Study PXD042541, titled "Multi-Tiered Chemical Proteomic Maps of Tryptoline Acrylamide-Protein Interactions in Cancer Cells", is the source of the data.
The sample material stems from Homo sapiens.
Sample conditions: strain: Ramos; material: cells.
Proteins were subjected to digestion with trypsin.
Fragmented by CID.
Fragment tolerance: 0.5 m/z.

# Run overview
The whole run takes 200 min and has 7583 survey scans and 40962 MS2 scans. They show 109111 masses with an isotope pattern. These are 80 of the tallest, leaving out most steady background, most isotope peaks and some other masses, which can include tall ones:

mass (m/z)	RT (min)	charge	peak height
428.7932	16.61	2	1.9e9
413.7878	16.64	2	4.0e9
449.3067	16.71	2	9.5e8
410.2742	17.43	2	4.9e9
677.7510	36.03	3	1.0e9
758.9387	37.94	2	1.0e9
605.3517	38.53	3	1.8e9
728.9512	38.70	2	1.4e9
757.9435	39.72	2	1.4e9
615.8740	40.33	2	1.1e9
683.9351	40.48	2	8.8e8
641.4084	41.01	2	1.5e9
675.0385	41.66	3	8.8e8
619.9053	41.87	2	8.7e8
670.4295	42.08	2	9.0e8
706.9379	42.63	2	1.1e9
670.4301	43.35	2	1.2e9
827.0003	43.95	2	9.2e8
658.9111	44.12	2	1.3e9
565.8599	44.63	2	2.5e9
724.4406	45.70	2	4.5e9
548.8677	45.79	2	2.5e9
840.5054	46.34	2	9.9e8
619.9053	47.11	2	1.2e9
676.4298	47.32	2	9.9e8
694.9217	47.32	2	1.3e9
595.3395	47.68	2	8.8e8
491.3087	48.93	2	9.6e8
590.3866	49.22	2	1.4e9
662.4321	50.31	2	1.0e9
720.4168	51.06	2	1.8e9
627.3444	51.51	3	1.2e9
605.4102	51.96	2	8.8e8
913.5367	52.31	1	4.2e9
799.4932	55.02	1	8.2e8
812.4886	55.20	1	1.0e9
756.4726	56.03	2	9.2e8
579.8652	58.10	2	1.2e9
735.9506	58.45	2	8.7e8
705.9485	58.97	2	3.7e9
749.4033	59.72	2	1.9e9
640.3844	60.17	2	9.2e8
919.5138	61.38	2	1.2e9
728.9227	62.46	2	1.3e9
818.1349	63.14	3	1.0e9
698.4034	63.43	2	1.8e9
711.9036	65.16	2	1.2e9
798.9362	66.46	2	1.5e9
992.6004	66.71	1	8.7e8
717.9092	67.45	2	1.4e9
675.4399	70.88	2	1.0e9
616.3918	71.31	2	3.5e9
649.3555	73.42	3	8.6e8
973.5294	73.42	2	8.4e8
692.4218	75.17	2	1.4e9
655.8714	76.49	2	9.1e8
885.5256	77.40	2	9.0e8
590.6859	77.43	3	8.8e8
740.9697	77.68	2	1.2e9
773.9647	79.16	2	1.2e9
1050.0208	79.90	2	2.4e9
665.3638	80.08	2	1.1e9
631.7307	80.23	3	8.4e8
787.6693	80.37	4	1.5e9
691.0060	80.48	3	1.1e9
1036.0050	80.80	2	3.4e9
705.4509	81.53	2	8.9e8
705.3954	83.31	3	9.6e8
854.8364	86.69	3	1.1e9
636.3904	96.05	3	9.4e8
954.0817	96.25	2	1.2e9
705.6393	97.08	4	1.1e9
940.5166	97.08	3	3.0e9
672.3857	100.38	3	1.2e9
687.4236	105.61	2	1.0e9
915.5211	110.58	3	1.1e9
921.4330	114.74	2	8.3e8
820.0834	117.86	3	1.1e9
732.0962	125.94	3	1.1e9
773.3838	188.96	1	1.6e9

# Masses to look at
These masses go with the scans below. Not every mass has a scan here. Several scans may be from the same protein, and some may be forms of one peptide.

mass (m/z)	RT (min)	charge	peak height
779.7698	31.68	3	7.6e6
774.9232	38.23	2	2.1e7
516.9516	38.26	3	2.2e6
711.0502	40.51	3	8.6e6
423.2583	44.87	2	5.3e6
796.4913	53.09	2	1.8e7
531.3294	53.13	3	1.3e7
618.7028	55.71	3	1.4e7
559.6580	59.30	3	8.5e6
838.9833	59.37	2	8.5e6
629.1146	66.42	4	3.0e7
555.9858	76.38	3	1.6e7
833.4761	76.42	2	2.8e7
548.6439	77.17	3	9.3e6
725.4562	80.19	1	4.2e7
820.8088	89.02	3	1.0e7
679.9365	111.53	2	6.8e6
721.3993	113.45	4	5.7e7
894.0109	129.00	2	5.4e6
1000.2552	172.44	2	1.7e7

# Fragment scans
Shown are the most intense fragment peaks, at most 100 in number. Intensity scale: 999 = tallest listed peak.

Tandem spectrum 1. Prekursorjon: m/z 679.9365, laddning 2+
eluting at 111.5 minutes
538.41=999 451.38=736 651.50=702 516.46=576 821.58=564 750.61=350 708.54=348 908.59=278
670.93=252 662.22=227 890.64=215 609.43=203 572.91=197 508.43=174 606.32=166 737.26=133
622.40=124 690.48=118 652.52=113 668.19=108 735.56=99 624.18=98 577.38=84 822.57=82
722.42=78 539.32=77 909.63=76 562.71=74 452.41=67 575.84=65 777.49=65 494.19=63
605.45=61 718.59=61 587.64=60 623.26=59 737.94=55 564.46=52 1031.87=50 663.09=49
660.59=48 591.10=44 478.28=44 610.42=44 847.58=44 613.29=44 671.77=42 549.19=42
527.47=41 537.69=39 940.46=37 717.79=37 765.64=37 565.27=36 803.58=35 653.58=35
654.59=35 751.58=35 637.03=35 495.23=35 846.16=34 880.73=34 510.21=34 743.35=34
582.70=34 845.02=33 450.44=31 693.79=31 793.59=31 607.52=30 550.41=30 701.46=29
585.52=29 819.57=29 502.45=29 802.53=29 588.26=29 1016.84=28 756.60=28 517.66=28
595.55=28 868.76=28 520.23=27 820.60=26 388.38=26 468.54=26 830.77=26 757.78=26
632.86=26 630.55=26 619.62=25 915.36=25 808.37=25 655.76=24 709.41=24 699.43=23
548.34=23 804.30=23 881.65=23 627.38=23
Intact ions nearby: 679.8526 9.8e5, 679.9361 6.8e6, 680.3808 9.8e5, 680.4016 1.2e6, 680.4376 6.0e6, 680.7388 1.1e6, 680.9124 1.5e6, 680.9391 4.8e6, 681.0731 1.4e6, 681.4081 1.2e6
Peak identities: 451.38 -> y1, 651.50 -> y3, 750.61 -> y4, 821.58 -> y5, 516.46 -> y7^2, 572.91 -> y8^2, 609.43 -> b6, 708.54 -> b7, 908.59 -> b9, 690.48 -> b7-H2O, 890.64 -> b9-H2O, 538.41 -> y2 or b5, 670.93 -> precursor-H2O^2, 452.41 -> y1 isotope, 610.42 -> b6 isotope, 652.52 -> y3 isotope, 709.41 -> b7 isotope, 751.58 -> y4 isotope, 822.57 -> y5 isotope, 909.63 -> b9 isotope
Suggested sequence: VDLPLAVLSK(tmtpro)
Probability correct: 99%
Protein: dCTP pyrophosphatase 1 (DCTPP1, Q9H773)

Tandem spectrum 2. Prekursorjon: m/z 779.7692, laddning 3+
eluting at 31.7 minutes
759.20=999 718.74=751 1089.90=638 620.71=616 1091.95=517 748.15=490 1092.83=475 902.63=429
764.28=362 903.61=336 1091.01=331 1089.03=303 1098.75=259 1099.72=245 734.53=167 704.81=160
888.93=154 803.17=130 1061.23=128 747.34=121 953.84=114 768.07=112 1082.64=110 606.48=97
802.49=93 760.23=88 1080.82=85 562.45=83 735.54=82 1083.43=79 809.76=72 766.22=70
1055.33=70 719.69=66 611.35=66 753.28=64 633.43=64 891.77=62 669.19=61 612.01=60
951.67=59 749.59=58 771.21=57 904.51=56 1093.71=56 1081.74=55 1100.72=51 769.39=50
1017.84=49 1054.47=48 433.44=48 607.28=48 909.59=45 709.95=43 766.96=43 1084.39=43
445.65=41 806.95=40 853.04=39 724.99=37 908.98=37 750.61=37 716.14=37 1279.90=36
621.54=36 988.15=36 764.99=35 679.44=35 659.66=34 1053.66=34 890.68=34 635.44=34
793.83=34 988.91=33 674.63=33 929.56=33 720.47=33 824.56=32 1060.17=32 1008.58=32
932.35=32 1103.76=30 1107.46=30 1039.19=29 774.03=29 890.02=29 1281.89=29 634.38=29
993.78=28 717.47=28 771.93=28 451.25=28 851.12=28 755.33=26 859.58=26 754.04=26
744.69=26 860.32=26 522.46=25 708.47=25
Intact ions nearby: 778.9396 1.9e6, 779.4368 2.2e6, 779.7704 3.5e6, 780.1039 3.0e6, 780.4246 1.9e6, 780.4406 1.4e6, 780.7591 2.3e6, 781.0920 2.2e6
Peak identities: 734.53 -> y8, 902.63 -> y10, 1098.75 -> y12, 888.93 -> y16^2, 433.44 -> b1, 562.45 -> b2, 633.43 -> b3, 620.71 -> b6^2, 718.74 -> b8^2, 802.49 -> b10^2, 634.38 -> b3 isotope, 735.54 -> y8 isotope
Suggested sequence: (tmtpro)-QEASSK(tmtpro)PVPAPGGGGFSR
Probability correct: 99%
Protein: Zinc finger protein 516 (ZNF516, Q92618)

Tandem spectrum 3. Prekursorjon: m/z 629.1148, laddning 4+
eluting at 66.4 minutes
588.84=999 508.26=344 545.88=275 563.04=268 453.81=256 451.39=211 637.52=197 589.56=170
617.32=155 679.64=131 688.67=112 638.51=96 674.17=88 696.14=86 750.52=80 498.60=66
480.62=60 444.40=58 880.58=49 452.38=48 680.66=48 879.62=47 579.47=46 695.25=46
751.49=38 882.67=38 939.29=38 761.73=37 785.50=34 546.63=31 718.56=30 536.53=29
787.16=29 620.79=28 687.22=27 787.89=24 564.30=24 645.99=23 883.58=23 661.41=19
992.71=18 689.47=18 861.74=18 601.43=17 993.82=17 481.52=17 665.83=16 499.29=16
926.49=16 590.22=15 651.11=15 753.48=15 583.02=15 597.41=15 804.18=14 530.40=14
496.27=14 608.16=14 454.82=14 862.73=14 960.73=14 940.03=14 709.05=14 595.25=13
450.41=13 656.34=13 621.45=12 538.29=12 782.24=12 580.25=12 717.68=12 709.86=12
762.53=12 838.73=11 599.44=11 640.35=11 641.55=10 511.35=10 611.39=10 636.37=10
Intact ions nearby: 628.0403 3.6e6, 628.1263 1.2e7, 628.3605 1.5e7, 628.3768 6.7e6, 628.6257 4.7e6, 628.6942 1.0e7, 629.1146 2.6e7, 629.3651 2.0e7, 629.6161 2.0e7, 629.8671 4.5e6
Peak identities: 451.39 -> y1, 637.52 -> y2, 750.52 -> y3, 879.62 -> y4, 563.04 -> b4^2, 453.81 -> b6^3, 508.26 -> b7^3, 545.88 -> b8^3, 882.67 -> b9^2, 588.84 -> b9^3, 939.29 -> b10^2, 452.38 -> y1 isotope, 638.51 -> y2 isotope, 751.49 -> y3 isotope
Suggested sequence: (tmtpro)-EK(tmtpro)EEPHYIEIWK(tmtpro)
Probability correct: 99%
Protein: Selenocysteine insertion sequence-binding protein 2 (SECISBP2, Q96T21)

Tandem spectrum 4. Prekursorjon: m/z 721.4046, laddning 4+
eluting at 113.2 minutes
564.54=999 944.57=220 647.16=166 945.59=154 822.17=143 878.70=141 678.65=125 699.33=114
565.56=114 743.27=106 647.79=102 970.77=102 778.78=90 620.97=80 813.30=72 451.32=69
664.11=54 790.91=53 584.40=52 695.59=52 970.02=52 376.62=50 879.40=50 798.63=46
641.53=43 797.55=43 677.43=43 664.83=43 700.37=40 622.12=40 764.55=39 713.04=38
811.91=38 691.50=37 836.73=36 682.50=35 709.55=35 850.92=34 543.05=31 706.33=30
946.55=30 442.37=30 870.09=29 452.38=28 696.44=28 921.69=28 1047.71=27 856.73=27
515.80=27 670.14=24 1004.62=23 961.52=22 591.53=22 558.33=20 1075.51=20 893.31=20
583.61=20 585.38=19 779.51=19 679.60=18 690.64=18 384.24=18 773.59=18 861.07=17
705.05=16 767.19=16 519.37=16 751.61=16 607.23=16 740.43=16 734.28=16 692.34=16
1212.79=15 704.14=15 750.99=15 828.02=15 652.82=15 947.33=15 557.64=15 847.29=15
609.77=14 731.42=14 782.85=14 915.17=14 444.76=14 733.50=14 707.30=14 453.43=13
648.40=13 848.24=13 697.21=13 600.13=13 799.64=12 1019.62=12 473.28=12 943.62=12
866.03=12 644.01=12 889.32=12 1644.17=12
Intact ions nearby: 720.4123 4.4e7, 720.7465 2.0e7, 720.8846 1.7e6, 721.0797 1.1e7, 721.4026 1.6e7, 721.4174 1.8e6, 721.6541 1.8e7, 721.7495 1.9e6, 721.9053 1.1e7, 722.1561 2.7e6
Peak identities: 451.32 -> y1, 442.37 -> y2^2, 515.80 -> y3^2, 564.54 -> y4^2, 620.97 -> y5^2, 678.65 -> y6^2, 743.27 -> y7^2, 778.78 -> y8^2, 921.69 -> y11^2, 970.02 -> y12^2, 647.16 -> y12^3, 682.50 -> b3, 797.55 -> b4, 944.57 -> b5, 764.55 -> b11^2, 822.17 -> b12^2, 878.70 -> b13^2, 452.38 -> y1 isotope, 945.59 -> b5 isotope
Suggested sequence: (tmtpro)-TLYDFPGNDAEDLPFK(tmtpro)K(tmtpro)
Probability correct: 99%
Protein: Crk-like protein (CRKL, P46109)

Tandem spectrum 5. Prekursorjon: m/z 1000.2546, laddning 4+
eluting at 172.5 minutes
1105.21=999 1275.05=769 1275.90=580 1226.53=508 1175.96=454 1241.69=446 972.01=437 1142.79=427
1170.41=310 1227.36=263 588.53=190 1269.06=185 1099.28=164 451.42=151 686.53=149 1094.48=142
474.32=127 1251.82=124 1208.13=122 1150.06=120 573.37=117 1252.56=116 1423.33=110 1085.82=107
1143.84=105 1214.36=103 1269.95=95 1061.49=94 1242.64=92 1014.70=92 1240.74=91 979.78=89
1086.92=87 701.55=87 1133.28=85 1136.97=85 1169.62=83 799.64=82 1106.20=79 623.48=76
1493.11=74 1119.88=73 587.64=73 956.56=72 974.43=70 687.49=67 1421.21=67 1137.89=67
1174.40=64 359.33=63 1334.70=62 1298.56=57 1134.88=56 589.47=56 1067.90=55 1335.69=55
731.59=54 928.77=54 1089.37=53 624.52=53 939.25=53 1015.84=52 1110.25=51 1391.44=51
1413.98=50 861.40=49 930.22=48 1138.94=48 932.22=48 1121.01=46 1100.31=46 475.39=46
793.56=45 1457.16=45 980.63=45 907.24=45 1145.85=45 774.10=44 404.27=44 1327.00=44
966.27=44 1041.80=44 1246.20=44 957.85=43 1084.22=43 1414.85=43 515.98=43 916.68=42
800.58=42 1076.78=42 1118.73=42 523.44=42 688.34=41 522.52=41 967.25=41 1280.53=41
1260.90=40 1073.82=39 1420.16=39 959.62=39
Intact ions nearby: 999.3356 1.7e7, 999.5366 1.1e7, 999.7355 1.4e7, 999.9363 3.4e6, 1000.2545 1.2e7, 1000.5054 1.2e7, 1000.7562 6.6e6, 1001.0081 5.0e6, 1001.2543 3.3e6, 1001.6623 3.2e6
Peak identities: 359.33 -> y3, 474.32 -> y4, 573.37 -> y5, 686.53 -> y6, 799.64 -> y7, 1014.70 -> y9, 1085.82 -> y10, 1208.13 -> y32^3, 523.44 -> b2, 1169.62 -> b18^2, 1226.53 -> b19^2, 1391.44 -> b22^2, 475.39 -> y4 isotope, 687.49 -> y6 isotope, 800.58 -> y7 isotope, 1015.84 -> y9 isotope, 1086.92 -> y10 isotope
Suggested sequence: (tmtpro)-AFISNLNEMNDYAGQHEVISENMASQIIVDLAR picked at isotope +1
Probability correct: 20%
Also possible: (tmtpro)-AFISNLN(deam)EMNDYAGQHEVISENMASQIIVDLAR (confidence 20%); (tmtpro)-AFISNLNEMN(deam)DYAGQHEVISENMASQIIVDLAR (confidence 15%); (tmtpro)-AFISN(deam)LNEMNDYAGQHEVISENMASQIIVDLAR (confidence 15%)
Protein: Formin-binding protein 1 (FNBP1, Q96RU3), if the peptide is right

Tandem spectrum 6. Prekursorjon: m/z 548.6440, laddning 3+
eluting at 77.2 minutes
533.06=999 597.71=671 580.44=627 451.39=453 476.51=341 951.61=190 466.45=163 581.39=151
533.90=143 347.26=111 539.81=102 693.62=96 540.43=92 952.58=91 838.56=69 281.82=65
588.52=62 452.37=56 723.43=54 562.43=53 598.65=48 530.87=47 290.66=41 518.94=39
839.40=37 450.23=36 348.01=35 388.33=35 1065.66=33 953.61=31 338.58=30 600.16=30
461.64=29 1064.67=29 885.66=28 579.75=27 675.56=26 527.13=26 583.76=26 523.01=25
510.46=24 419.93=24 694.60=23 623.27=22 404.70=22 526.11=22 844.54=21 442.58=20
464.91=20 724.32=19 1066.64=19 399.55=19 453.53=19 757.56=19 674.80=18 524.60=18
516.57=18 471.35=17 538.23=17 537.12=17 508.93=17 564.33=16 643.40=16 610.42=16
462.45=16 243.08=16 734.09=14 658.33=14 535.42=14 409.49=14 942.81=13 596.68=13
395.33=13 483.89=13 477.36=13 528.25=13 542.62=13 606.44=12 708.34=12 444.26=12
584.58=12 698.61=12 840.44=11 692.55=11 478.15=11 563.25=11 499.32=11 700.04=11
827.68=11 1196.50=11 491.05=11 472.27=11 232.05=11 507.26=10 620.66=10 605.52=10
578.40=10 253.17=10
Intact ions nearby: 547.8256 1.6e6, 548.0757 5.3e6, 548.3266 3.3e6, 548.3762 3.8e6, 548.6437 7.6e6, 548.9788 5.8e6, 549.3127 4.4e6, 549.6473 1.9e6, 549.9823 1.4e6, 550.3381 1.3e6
Peak identities: 451.39 -> y1, 580.44 -> y2, 693.62 -> y3, 347.26 -> y3^2, 723.43 -> b6, 838.56 -> b7, 419.93 -> b7^2, 951.61 -> b8, 476.51 -> b8^2, 1064.67 -> b9, 533.06 -> b9^2, 597.71 -> b10^2, 562.43 -> y2-H2O, 675.56 -> y3-H2O, 588.52 -> b10-H2O^2, 563.25 -> y2-H2O isotope, 581.39 -> y2 isotope, 694.60 -> y3 isotope, 724.32 -> b6 isotope, 839.40 -> b7 isotope, 952.58 -> b8 isotope
Suggested sequence: HTQWGIDILEK(tmtpro)
Probability correct: 95%
Protein: Formin-binding protein 1 (FNBP1, Q96RU3)

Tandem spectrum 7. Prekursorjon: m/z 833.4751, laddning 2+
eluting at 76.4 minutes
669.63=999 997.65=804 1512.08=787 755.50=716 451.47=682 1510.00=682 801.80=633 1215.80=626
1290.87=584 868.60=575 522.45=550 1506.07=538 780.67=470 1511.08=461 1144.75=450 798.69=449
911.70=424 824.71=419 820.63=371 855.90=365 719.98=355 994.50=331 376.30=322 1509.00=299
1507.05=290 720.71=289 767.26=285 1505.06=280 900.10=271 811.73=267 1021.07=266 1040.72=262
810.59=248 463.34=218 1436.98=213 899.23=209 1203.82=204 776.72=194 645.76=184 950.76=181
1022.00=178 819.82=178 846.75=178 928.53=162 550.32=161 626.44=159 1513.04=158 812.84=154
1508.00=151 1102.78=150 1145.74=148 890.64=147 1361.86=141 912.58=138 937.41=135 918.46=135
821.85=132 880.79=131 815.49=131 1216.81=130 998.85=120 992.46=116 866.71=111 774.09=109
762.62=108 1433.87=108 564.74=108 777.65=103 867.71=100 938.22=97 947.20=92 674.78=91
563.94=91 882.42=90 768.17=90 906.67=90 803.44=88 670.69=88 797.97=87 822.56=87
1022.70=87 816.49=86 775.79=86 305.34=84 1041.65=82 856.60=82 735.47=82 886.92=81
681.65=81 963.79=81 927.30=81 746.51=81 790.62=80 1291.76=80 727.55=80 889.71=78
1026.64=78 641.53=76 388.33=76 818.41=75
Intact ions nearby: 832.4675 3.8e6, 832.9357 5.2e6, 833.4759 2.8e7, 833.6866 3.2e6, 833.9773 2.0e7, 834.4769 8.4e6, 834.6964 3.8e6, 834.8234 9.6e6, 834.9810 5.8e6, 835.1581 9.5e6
Peak identities: 451.47 -> y1, 522.45 -> y2, 669.63 -> y3, 798.69 -> y4, 911.70 -> y5, 1040.72 -> y6, 1203.82 -> y7, 1290.87 -> y8, 376.30 -> b1, 463.34 -> b2, 626.44 -> b3, 755.50 -> b4, 868.60 -> b5, 997.65 -> b6, 1144.75 -> b7, 1215.80 -> b8, 1022.70 -> y6-H2O, 727.55 -> a4, 824.71 -> precursor-H2O^2, 670.69 -> y3 isotope, 912.58 -> y5 isotope, 1041.65 -> y6 isotope, 1145.74 -> b7 isotope, 1216.81 -> b8 isotope, 1291.76 -> y8 isotope
Suggested sequence: (tmtpro)-ASYELEFAK(tmtpro)
Probability correct: 99%
Protein: GEM-interacting protein (GMIP, Q9P107)

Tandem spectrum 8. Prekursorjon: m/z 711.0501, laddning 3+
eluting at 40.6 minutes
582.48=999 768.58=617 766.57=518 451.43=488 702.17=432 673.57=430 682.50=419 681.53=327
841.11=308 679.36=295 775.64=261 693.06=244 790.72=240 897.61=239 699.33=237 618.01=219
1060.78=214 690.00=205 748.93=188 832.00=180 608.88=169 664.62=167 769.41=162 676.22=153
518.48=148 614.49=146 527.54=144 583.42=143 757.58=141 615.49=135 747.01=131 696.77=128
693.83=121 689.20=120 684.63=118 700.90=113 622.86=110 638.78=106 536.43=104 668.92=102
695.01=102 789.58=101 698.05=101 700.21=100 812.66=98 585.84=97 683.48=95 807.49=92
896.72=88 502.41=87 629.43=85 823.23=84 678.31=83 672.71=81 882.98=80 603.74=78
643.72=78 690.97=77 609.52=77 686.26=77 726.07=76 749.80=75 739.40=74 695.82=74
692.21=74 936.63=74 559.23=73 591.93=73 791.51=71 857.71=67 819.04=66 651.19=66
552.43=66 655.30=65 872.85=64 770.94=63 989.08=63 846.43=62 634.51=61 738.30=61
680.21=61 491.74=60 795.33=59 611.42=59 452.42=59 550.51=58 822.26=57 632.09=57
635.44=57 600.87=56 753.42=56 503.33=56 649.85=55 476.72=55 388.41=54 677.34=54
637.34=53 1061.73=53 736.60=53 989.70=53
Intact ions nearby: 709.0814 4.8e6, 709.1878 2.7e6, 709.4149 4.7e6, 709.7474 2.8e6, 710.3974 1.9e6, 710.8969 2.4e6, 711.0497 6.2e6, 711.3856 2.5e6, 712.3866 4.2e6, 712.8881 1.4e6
Peak identities: 451.43 -> y1, 582.48 -> y2, 681.53 -> y3, 768.58 -> y4, 897.61 -> y5, 747.01 -> y7^2, 790.72 -> y8^2, 552.43 -> b5, 536.43 -> b7^2, 618.01 -> b8^2, 682.50 -> b9^2, 726.07 -> b10^2, 775.64 -> b11^2, 673.57 -> b9-H2O^2, 766.57 -> b11-H2O^2, 527.54 -> b7-H2O^2 or y8^3, 841.11 -> y9^2 or b12^2, 452.42 -> y1 isotope, 583.42 -> y2 isotope, 769.41 -> y4 isotope
Suggested sequence: YTDATSK(tmtpro)YESVMK(tmtpro)
Probability correct: 99%
Protein: DnaJ homolog subfamily C member 3 (DNAJC3, Q13217)

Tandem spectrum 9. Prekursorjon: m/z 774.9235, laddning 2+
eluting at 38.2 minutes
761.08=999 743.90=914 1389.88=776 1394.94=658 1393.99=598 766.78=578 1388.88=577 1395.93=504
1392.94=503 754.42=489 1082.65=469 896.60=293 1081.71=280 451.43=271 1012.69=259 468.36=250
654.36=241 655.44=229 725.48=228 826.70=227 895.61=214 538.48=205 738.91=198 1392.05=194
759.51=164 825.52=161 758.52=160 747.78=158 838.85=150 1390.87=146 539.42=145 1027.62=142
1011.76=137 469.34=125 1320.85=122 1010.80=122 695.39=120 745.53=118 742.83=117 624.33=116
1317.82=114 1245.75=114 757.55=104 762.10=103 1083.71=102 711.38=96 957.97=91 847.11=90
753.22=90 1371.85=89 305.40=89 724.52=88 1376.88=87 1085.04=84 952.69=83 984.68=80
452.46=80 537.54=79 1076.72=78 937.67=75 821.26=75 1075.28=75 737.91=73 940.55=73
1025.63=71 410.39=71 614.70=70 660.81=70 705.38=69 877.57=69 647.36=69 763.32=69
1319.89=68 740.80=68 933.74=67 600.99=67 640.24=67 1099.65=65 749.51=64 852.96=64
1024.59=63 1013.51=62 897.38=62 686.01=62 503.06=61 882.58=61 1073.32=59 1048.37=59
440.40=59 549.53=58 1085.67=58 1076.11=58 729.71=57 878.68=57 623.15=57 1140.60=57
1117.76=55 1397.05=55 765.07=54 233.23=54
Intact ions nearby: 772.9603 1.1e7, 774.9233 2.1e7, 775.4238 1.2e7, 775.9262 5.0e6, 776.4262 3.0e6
Peak identities: 451.43 -> y1, 538.48 -> y2, 724.52 -> y3, 895.61 -> y5, 1024.59 -> y6, 1081.71 -> y7, 468.36 -> b1, 654.36 -> b3, 711.38 -> b4, 825.52 -> b5, 877.57 -> y5-H2O, 440.40 -> a1, 452.46 -> y1 isotope
Suggested sequence: (tmtpro)-YGEGNWSK(tmtpro)
Probability correct: 90%
Protein: Telomeric repeat-binding factor 1 (TERF1, P54274)

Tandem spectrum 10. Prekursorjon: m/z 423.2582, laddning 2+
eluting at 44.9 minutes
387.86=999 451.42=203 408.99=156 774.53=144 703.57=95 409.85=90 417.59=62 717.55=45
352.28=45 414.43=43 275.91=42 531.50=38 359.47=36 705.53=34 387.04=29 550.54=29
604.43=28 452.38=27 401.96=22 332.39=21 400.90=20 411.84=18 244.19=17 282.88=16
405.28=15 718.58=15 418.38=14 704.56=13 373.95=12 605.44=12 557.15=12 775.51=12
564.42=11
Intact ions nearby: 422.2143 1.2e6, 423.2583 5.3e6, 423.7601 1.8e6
Peak identities: none
Suggested sequence: no reliable match

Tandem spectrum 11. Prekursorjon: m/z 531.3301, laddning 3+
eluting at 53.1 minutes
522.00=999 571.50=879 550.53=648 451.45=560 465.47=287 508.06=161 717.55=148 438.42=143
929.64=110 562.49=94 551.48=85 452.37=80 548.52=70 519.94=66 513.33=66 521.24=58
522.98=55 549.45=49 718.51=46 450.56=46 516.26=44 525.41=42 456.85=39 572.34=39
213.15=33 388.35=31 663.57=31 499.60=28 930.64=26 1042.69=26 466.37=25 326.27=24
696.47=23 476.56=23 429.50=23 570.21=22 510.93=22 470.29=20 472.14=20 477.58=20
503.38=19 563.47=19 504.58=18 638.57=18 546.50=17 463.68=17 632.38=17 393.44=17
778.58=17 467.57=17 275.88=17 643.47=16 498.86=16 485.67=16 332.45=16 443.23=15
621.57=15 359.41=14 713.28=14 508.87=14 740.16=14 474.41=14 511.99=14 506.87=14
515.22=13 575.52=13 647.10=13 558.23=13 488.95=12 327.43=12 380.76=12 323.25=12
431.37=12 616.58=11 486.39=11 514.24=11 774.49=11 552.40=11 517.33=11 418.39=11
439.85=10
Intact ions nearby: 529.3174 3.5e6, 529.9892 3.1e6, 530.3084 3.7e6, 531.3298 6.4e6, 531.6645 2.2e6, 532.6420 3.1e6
Peak identities: 451.45 -> y1, 550.53 -> y2, 663.57 -> y3, 438.42 -> y5^2, 717.55 -> b4, 929.64 -> b6, 465.47 -> b6^2, 1042.69 -> b7, 522.00 -> b7^2, 571.50 -> b8^2, 562.49 -> b8-H2O^2, 452.37 -> y1 isotope, 551.48 -> y2 isotope, 718.51 -> b4 isotope, 930.64 -> b6 isotope
Suggested sequence: (tmtpro)-LANNPDIVK(tmtpro)
Probability correct: 98%
Protein: Exonuclease 1 (EXO1, Q9UQ84)

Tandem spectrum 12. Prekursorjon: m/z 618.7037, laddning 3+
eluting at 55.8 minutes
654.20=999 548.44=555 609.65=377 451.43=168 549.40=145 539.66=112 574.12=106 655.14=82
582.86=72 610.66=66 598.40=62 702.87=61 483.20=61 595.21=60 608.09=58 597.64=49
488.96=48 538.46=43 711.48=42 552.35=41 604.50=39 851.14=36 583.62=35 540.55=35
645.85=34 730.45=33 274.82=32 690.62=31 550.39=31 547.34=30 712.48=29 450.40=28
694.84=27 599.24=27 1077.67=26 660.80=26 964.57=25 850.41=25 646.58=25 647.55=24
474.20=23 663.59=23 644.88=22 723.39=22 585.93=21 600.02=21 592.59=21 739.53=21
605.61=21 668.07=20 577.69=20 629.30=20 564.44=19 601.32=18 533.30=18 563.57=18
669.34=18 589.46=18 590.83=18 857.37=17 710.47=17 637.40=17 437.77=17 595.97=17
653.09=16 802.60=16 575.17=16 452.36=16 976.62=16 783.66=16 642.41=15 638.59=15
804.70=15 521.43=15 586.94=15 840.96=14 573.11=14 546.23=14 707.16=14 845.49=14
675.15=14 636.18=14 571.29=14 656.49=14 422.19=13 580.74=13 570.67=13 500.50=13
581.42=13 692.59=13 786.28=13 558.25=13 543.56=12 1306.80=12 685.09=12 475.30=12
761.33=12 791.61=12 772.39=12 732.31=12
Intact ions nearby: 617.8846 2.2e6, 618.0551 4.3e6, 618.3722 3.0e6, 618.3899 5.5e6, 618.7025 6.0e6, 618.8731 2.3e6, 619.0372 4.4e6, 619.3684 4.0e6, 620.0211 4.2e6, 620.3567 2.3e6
Peak identities: 451.43 -> y1, 548.44 -> y2, 274.82 -> y2^2, 690.62 -> y4, 604.50 -> y9^2, 660.80 -> y10^2, 711.48 -> y11^2, 964.57 -> b6, 1077.67 -> b7, 539.66 -> b7^2, 582.86 -> b8^2, 654.20 -> b10^2, 574.12 -> b8-H2O^2, 609.65 -> b9-H2O^2, 452.36 -> y1 isotope, 549.40 -> y2 isotope
Suggested sequence: (tmtpro)-QTLSTELSAAPK(tmtpro)
Probability correct: 98%
Protein: Selenocysteine insertion sequence-binding protein 2 (SECISBP2, Q96T21)

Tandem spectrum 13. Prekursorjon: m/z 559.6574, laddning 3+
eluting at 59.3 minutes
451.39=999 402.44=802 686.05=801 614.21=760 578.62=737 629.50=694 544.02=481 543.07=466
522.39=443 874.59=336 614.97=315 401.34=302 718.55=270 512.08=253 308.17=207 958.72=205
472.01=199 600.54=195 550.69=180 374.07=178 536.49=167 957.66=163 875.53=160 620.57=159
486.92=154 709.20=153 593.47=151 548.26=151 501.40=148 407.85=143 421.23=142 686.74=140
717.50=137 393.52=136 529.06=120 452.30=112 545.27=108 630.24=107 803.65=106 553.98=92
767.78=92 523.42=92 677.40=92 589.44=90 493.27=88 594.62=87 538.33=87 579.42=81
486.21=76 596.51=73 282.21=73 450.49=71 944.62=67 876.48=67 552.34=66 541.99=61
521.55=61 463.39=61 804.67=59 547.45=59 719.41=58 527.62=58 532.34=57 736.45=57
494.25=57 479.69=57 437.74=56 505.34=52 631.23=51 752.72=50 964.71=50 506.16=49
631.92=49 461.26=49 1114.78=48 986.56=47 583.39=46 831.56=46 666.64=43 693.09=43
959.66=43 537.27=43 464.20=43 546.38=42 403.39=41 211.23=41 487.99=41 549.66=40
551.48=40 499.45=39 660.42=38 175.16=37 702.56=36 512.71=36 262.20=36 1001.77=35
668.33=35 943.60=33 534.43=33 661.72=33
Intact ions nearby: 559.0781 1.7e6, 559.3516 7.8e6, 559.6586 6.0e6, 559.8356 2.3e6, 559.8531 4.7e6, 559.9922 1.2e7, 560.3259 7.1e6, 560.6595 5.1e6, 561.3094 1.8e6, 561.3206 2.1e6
Peak identities: 451.39 -> y1, 522.39 -> y2, 593.47 -> y3, 803.65 -> y5, 402.44 -> y5^2, 548.26 -> y7^2, 629.50 -> y8^2, 583.39 -> b2, 874.59 -> b4, 543.07 -> b6^2, 578.62 -> b7^2, 614.21 -> b8^2, 718.55 -> a3, 553.98 -> precursor-H2O^3, 452.30 -> y1 isotope, 523.42 -> y2 isotope, 804.67 -> y5 isotope, 875.53 -> b4 isotope
Suggested sequence: (tmtpro)-DYYQPLAAK(tmtpro)
Probability correct: 98%
Protein: GEM-interacting protein (GMIP, Q9P107)

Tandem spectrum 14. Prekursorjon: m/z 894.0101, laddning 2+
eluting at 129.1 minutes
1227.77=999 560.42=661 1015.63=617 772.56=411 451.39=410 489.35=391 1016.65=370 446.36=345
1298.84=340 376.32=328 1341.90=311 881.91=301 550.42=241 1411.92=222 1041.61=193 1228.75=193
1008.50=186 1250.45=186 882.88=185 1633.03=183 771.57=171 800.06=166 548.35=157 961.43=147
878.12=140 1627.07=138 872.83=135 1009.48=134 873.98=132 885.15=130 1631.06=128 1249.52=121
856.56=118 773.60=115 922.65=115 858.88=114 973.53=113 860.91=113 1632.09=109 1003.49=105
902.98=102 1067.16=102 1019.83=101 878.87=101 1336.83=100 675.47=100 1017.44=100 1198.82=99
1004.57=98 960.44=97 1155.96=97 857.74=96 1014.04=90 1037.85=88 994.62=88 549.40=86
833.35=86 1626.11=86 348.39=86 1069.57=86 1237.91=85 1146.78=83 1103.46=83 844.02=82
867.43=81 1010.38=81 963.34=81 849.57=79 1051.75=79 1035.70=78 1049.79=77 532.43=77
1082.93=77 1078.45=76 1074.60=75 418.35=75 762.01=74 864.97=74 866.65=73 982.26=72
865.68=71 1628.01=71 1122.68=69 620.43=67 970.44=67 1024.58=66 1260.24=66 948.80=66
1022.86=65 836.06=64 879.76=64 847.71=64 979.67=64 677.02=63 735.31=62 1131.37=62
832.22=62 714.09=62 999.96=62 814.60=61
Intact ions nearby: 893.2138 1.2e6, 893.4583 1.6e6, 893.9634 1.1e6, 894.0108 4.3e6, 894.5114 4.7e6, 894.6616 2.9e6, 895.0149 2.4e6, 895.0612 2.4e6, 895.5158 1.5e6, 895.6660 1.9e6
Peak identities: 446.36 -> y4, 771.57 -> y7, 1015.63 -> y9, 1227.77 -> y11, 1298.84 -> y12, 1411.92 -> y13, 376.32 -> b1, 489.35 -> b2, 560.42 -> b3, 772.56 -> b5, 1341.90 -> b10, 348.39 -> a1, 532.43 -> a3, 1198.82 -> a9, 885.15 -> precursor-H2O^2, 773.60 -> b5 isotope, 1228.75 -> y11 isotope
Suggested sequence: (tmtpro)-ALAPDLMPLDLSAR
Probability correct: 99%
Protein: Zinc finger protein 516 (ZNF516, Q92618)

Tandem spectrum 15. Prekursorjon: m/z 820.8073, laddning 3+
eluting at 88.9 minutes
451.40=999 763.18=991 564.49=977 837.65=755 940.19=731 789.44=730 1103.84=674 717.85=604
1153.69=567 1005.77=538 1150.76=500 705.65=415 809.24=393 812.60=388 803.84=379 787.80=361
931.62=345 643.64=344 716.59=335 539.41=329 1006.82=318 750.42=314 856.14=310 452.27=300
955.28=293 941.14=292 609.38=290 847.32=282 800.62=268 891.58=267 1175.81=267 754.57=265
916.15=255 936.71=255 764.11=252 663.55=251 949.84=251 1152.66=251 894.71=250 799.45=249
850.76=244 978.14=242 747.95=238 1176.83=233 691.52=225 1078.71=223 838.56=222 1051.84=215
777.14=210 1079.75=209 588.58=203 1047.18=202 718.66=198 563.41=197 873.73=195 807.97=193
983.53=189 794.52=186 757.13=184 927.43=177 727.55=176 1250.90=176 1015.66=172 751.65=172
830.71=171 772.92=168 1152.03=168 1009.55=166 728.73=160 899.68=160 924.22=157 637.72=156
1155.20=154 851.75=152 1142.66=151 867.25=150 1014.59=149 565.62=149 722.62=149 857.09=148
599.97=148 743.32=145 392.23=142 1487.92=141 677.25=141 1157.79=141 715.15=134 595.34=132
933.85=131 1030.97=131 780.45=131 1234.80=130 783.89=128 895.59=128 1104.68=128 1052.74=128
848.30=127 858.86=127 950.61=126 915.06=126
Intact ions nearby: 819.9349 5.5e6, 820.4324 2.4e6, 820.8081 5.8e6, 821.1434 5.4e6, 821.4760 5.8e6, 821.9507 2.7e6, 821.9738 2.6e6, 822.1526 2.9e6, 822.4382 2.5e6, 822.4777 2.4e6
Peak identities: 451.40 -> y1, 564.49 -> y2, 663.55 -> y3, 750.42 -> y4, 837.65 -> y5, 936.71 -> y6, 1051.84 -> y7, 643.64 -> y9^2, 1175.81 -> b9, 705.65 -> b11^2, 763.18 -> b12^2, 856.14 -> b14^2, 1005.77 -> b17^2, 940.19 -> b16-H2O^2, 588.58 -> b9^2 or b3, 812.60 -> b13^2 or b5-H2O, 899.68 -> b15^2 or b6-H2O, 452.27 -> y1 isotope, 565.62 -> y2 isotope, 838.56 -> y5 isotope, 1052.74 -> y7 isotope, 1176.83 -> b9 isotope
Suggested sequence: (tmtpro)-ALVELSGNSPHDVSSVLK(tmtpro)
Probability correct: 99%
Protein: GEM-interacting protein (GMIP, Q9P107)

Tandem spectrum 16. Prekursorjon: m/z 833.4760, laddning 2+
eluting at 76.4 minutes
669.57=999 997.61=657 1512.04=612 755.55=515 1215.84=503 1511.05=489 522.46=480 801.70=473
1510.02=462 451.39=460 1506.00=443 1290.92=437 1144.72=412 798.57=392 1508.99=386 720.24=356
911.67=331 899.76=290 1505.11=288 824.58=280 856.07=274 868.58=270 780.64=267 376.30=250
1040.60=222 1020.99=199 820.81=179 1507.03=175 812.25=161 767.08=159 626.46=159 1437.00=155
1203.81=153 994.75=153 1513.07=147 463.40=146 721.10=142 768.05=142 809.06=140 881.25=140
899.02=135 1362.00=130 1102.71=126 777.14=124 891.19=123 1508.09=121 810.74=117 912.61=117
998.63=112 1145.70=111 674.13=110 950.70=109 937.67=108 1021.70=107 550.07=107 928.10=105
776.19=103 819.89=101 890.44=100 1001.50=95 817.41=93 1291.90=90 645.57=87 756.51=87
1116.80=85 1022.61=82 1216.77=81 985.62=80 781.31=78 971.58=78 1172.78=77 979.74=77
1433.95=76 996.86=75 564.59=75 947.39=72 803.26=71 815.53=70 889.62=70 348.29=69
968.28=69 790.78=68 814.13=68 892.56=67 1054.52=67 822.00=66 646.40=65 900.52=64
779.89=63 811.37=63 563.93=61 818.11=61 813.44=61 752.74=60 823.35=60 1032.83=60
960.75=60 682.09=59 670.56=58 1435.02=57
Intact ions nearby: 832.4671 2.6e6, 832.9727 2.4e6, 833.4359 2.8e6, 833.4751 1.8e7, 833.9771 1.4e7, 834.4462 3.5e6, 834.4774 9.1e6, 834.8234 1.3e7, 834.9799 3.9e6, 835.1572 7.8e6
The same precursor as scan 7 and at about the same time. Shared peaks include that scan's y1, y2, y3, y4, y5, y6, y7 and y8.
Peak identities: 451.39 -> y1, 522.46 -> y2, 669.57 -> y3, 798.57 -> y4, 911.67 -> y5, 1040.60 -> y6, 1203.81 -> y7, 1290.92 -> y8, 376.30 -> b1, 463.40 -> b2, 626.46 -> b3, 755.55 -> b4, 868.58 -> b5, 997.61 -> b6, 1144.72 -> b7, 1215.84 -> b8, 979.74 -> b6-H2O, 348.29 -> a1, 824.58 -> precursor-H2O^2, 670.56 -> y3 isotope, 756.51 -> b4 isotope, 912.61 -> y5 isotope, 998.63 -> b6 isotope, 1145.70 -> b7 isotope, 1216.77 -> b8 isotope, 1291.90 -> y8 isotope
Suggested sequence: (tmtpro)-ASYELEFAK(tmtpro)
Probability correct: 99%
Protein: GEM-interacting protein (GMIP, Q9P107)

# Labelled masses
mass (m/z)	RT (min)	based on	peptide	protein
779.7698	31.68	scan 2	(tmtpro)-QEASSK(tmtpro)PVPAPGGGGFSR	ZNF516
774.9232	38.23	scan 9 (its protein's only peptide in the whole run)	(tmtpro)-YGEGNWSK(tmtpro)	TERF1 (rests on one peptide)
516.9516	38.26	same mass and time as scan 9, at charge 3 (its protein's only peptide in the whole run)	(tmtpro)-YGEGNWSK(tmtpro)	TERF1 (rests on one peptide)
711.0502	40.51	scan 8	YTDATSK(tmtpro)YESVMK(tmtpro)	DNAJC3
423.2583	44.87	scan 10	unassigned	-
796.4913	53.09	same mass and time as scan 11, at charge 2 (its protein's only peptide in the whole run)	(tmtpro)-LANNPDIVK(tmtpro)	EXO1 (rests on one peptide)
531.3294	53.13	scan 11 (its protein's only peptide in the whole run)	(tmtpro)-LANNPDIVK(tmtpro)	EXO1 (rests on one peptide)
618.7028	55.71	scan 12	(tmtpro)-QTLSTELSAAPK(tmtpro)	SECISBP2
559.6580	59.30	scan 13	(tmtpro)-DYYQPLAAK(tmtpro)	GMIP
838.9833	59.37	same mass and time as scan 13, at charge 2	(tmtpro)-DYYQPLAAK(tmtpro)	GMIP
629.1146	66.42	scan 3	(tmtpro)-EK(tmtpro)EEPHYIEIWK(tmtpro)	SECISBP2
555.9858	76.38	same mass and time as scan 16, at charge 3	(tmtpro)-ASYELEFAK(tmtpro)	GMIP
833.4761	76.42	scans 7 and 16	(tmtpro)-ASYELEFAK(tmtpro)	GMIP
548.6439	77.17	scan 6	HTQWGIDILEK(tmtpro)	FNBP1
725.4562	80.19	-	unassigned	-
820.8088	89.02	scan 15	(tmtpro)-ALVELSGNSPHDVSSVLK(tmtpro)	GMIP
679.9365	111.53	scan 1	VDLPLAVLSK(tmtpro)	DCTPP1
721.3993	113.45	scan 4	(tmtpro)-TLYDFPGNDAEDLPFK(tmtpro)K(tmtpro)	CRKL
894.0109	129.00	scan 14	(tmtpro)-ALAPDLMPLDLSAR	ZNF516
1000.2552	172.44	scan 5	(tmtpro)-AFISNLNEMNDYAGQHEVISENMASQIIVDLAR picked at isotope +1 (only a guess)	FNBP1, if the peptide is right

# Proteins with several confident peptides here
- Scans 2 and 14: 2 peptides of Zinc finger protein 516 (ZNF516, Q92618). These scans cover residues 725-738 and 910-927 of its 1163 residues.
- Scans 3 and 12: 2 peptides of Selenocysteine insertion sequence-binding protein 2 (SECISBP2, Q96T21). These scans cover residues 306-317 and 814-825 of its 854 residues.
- Scans 7, 13, 15 and 16: 3 peptides of GEM-interacting protein (GMIP, Q9P107). These scans cover residues 119-127, 176-184 and 607-624 of its 970 residues.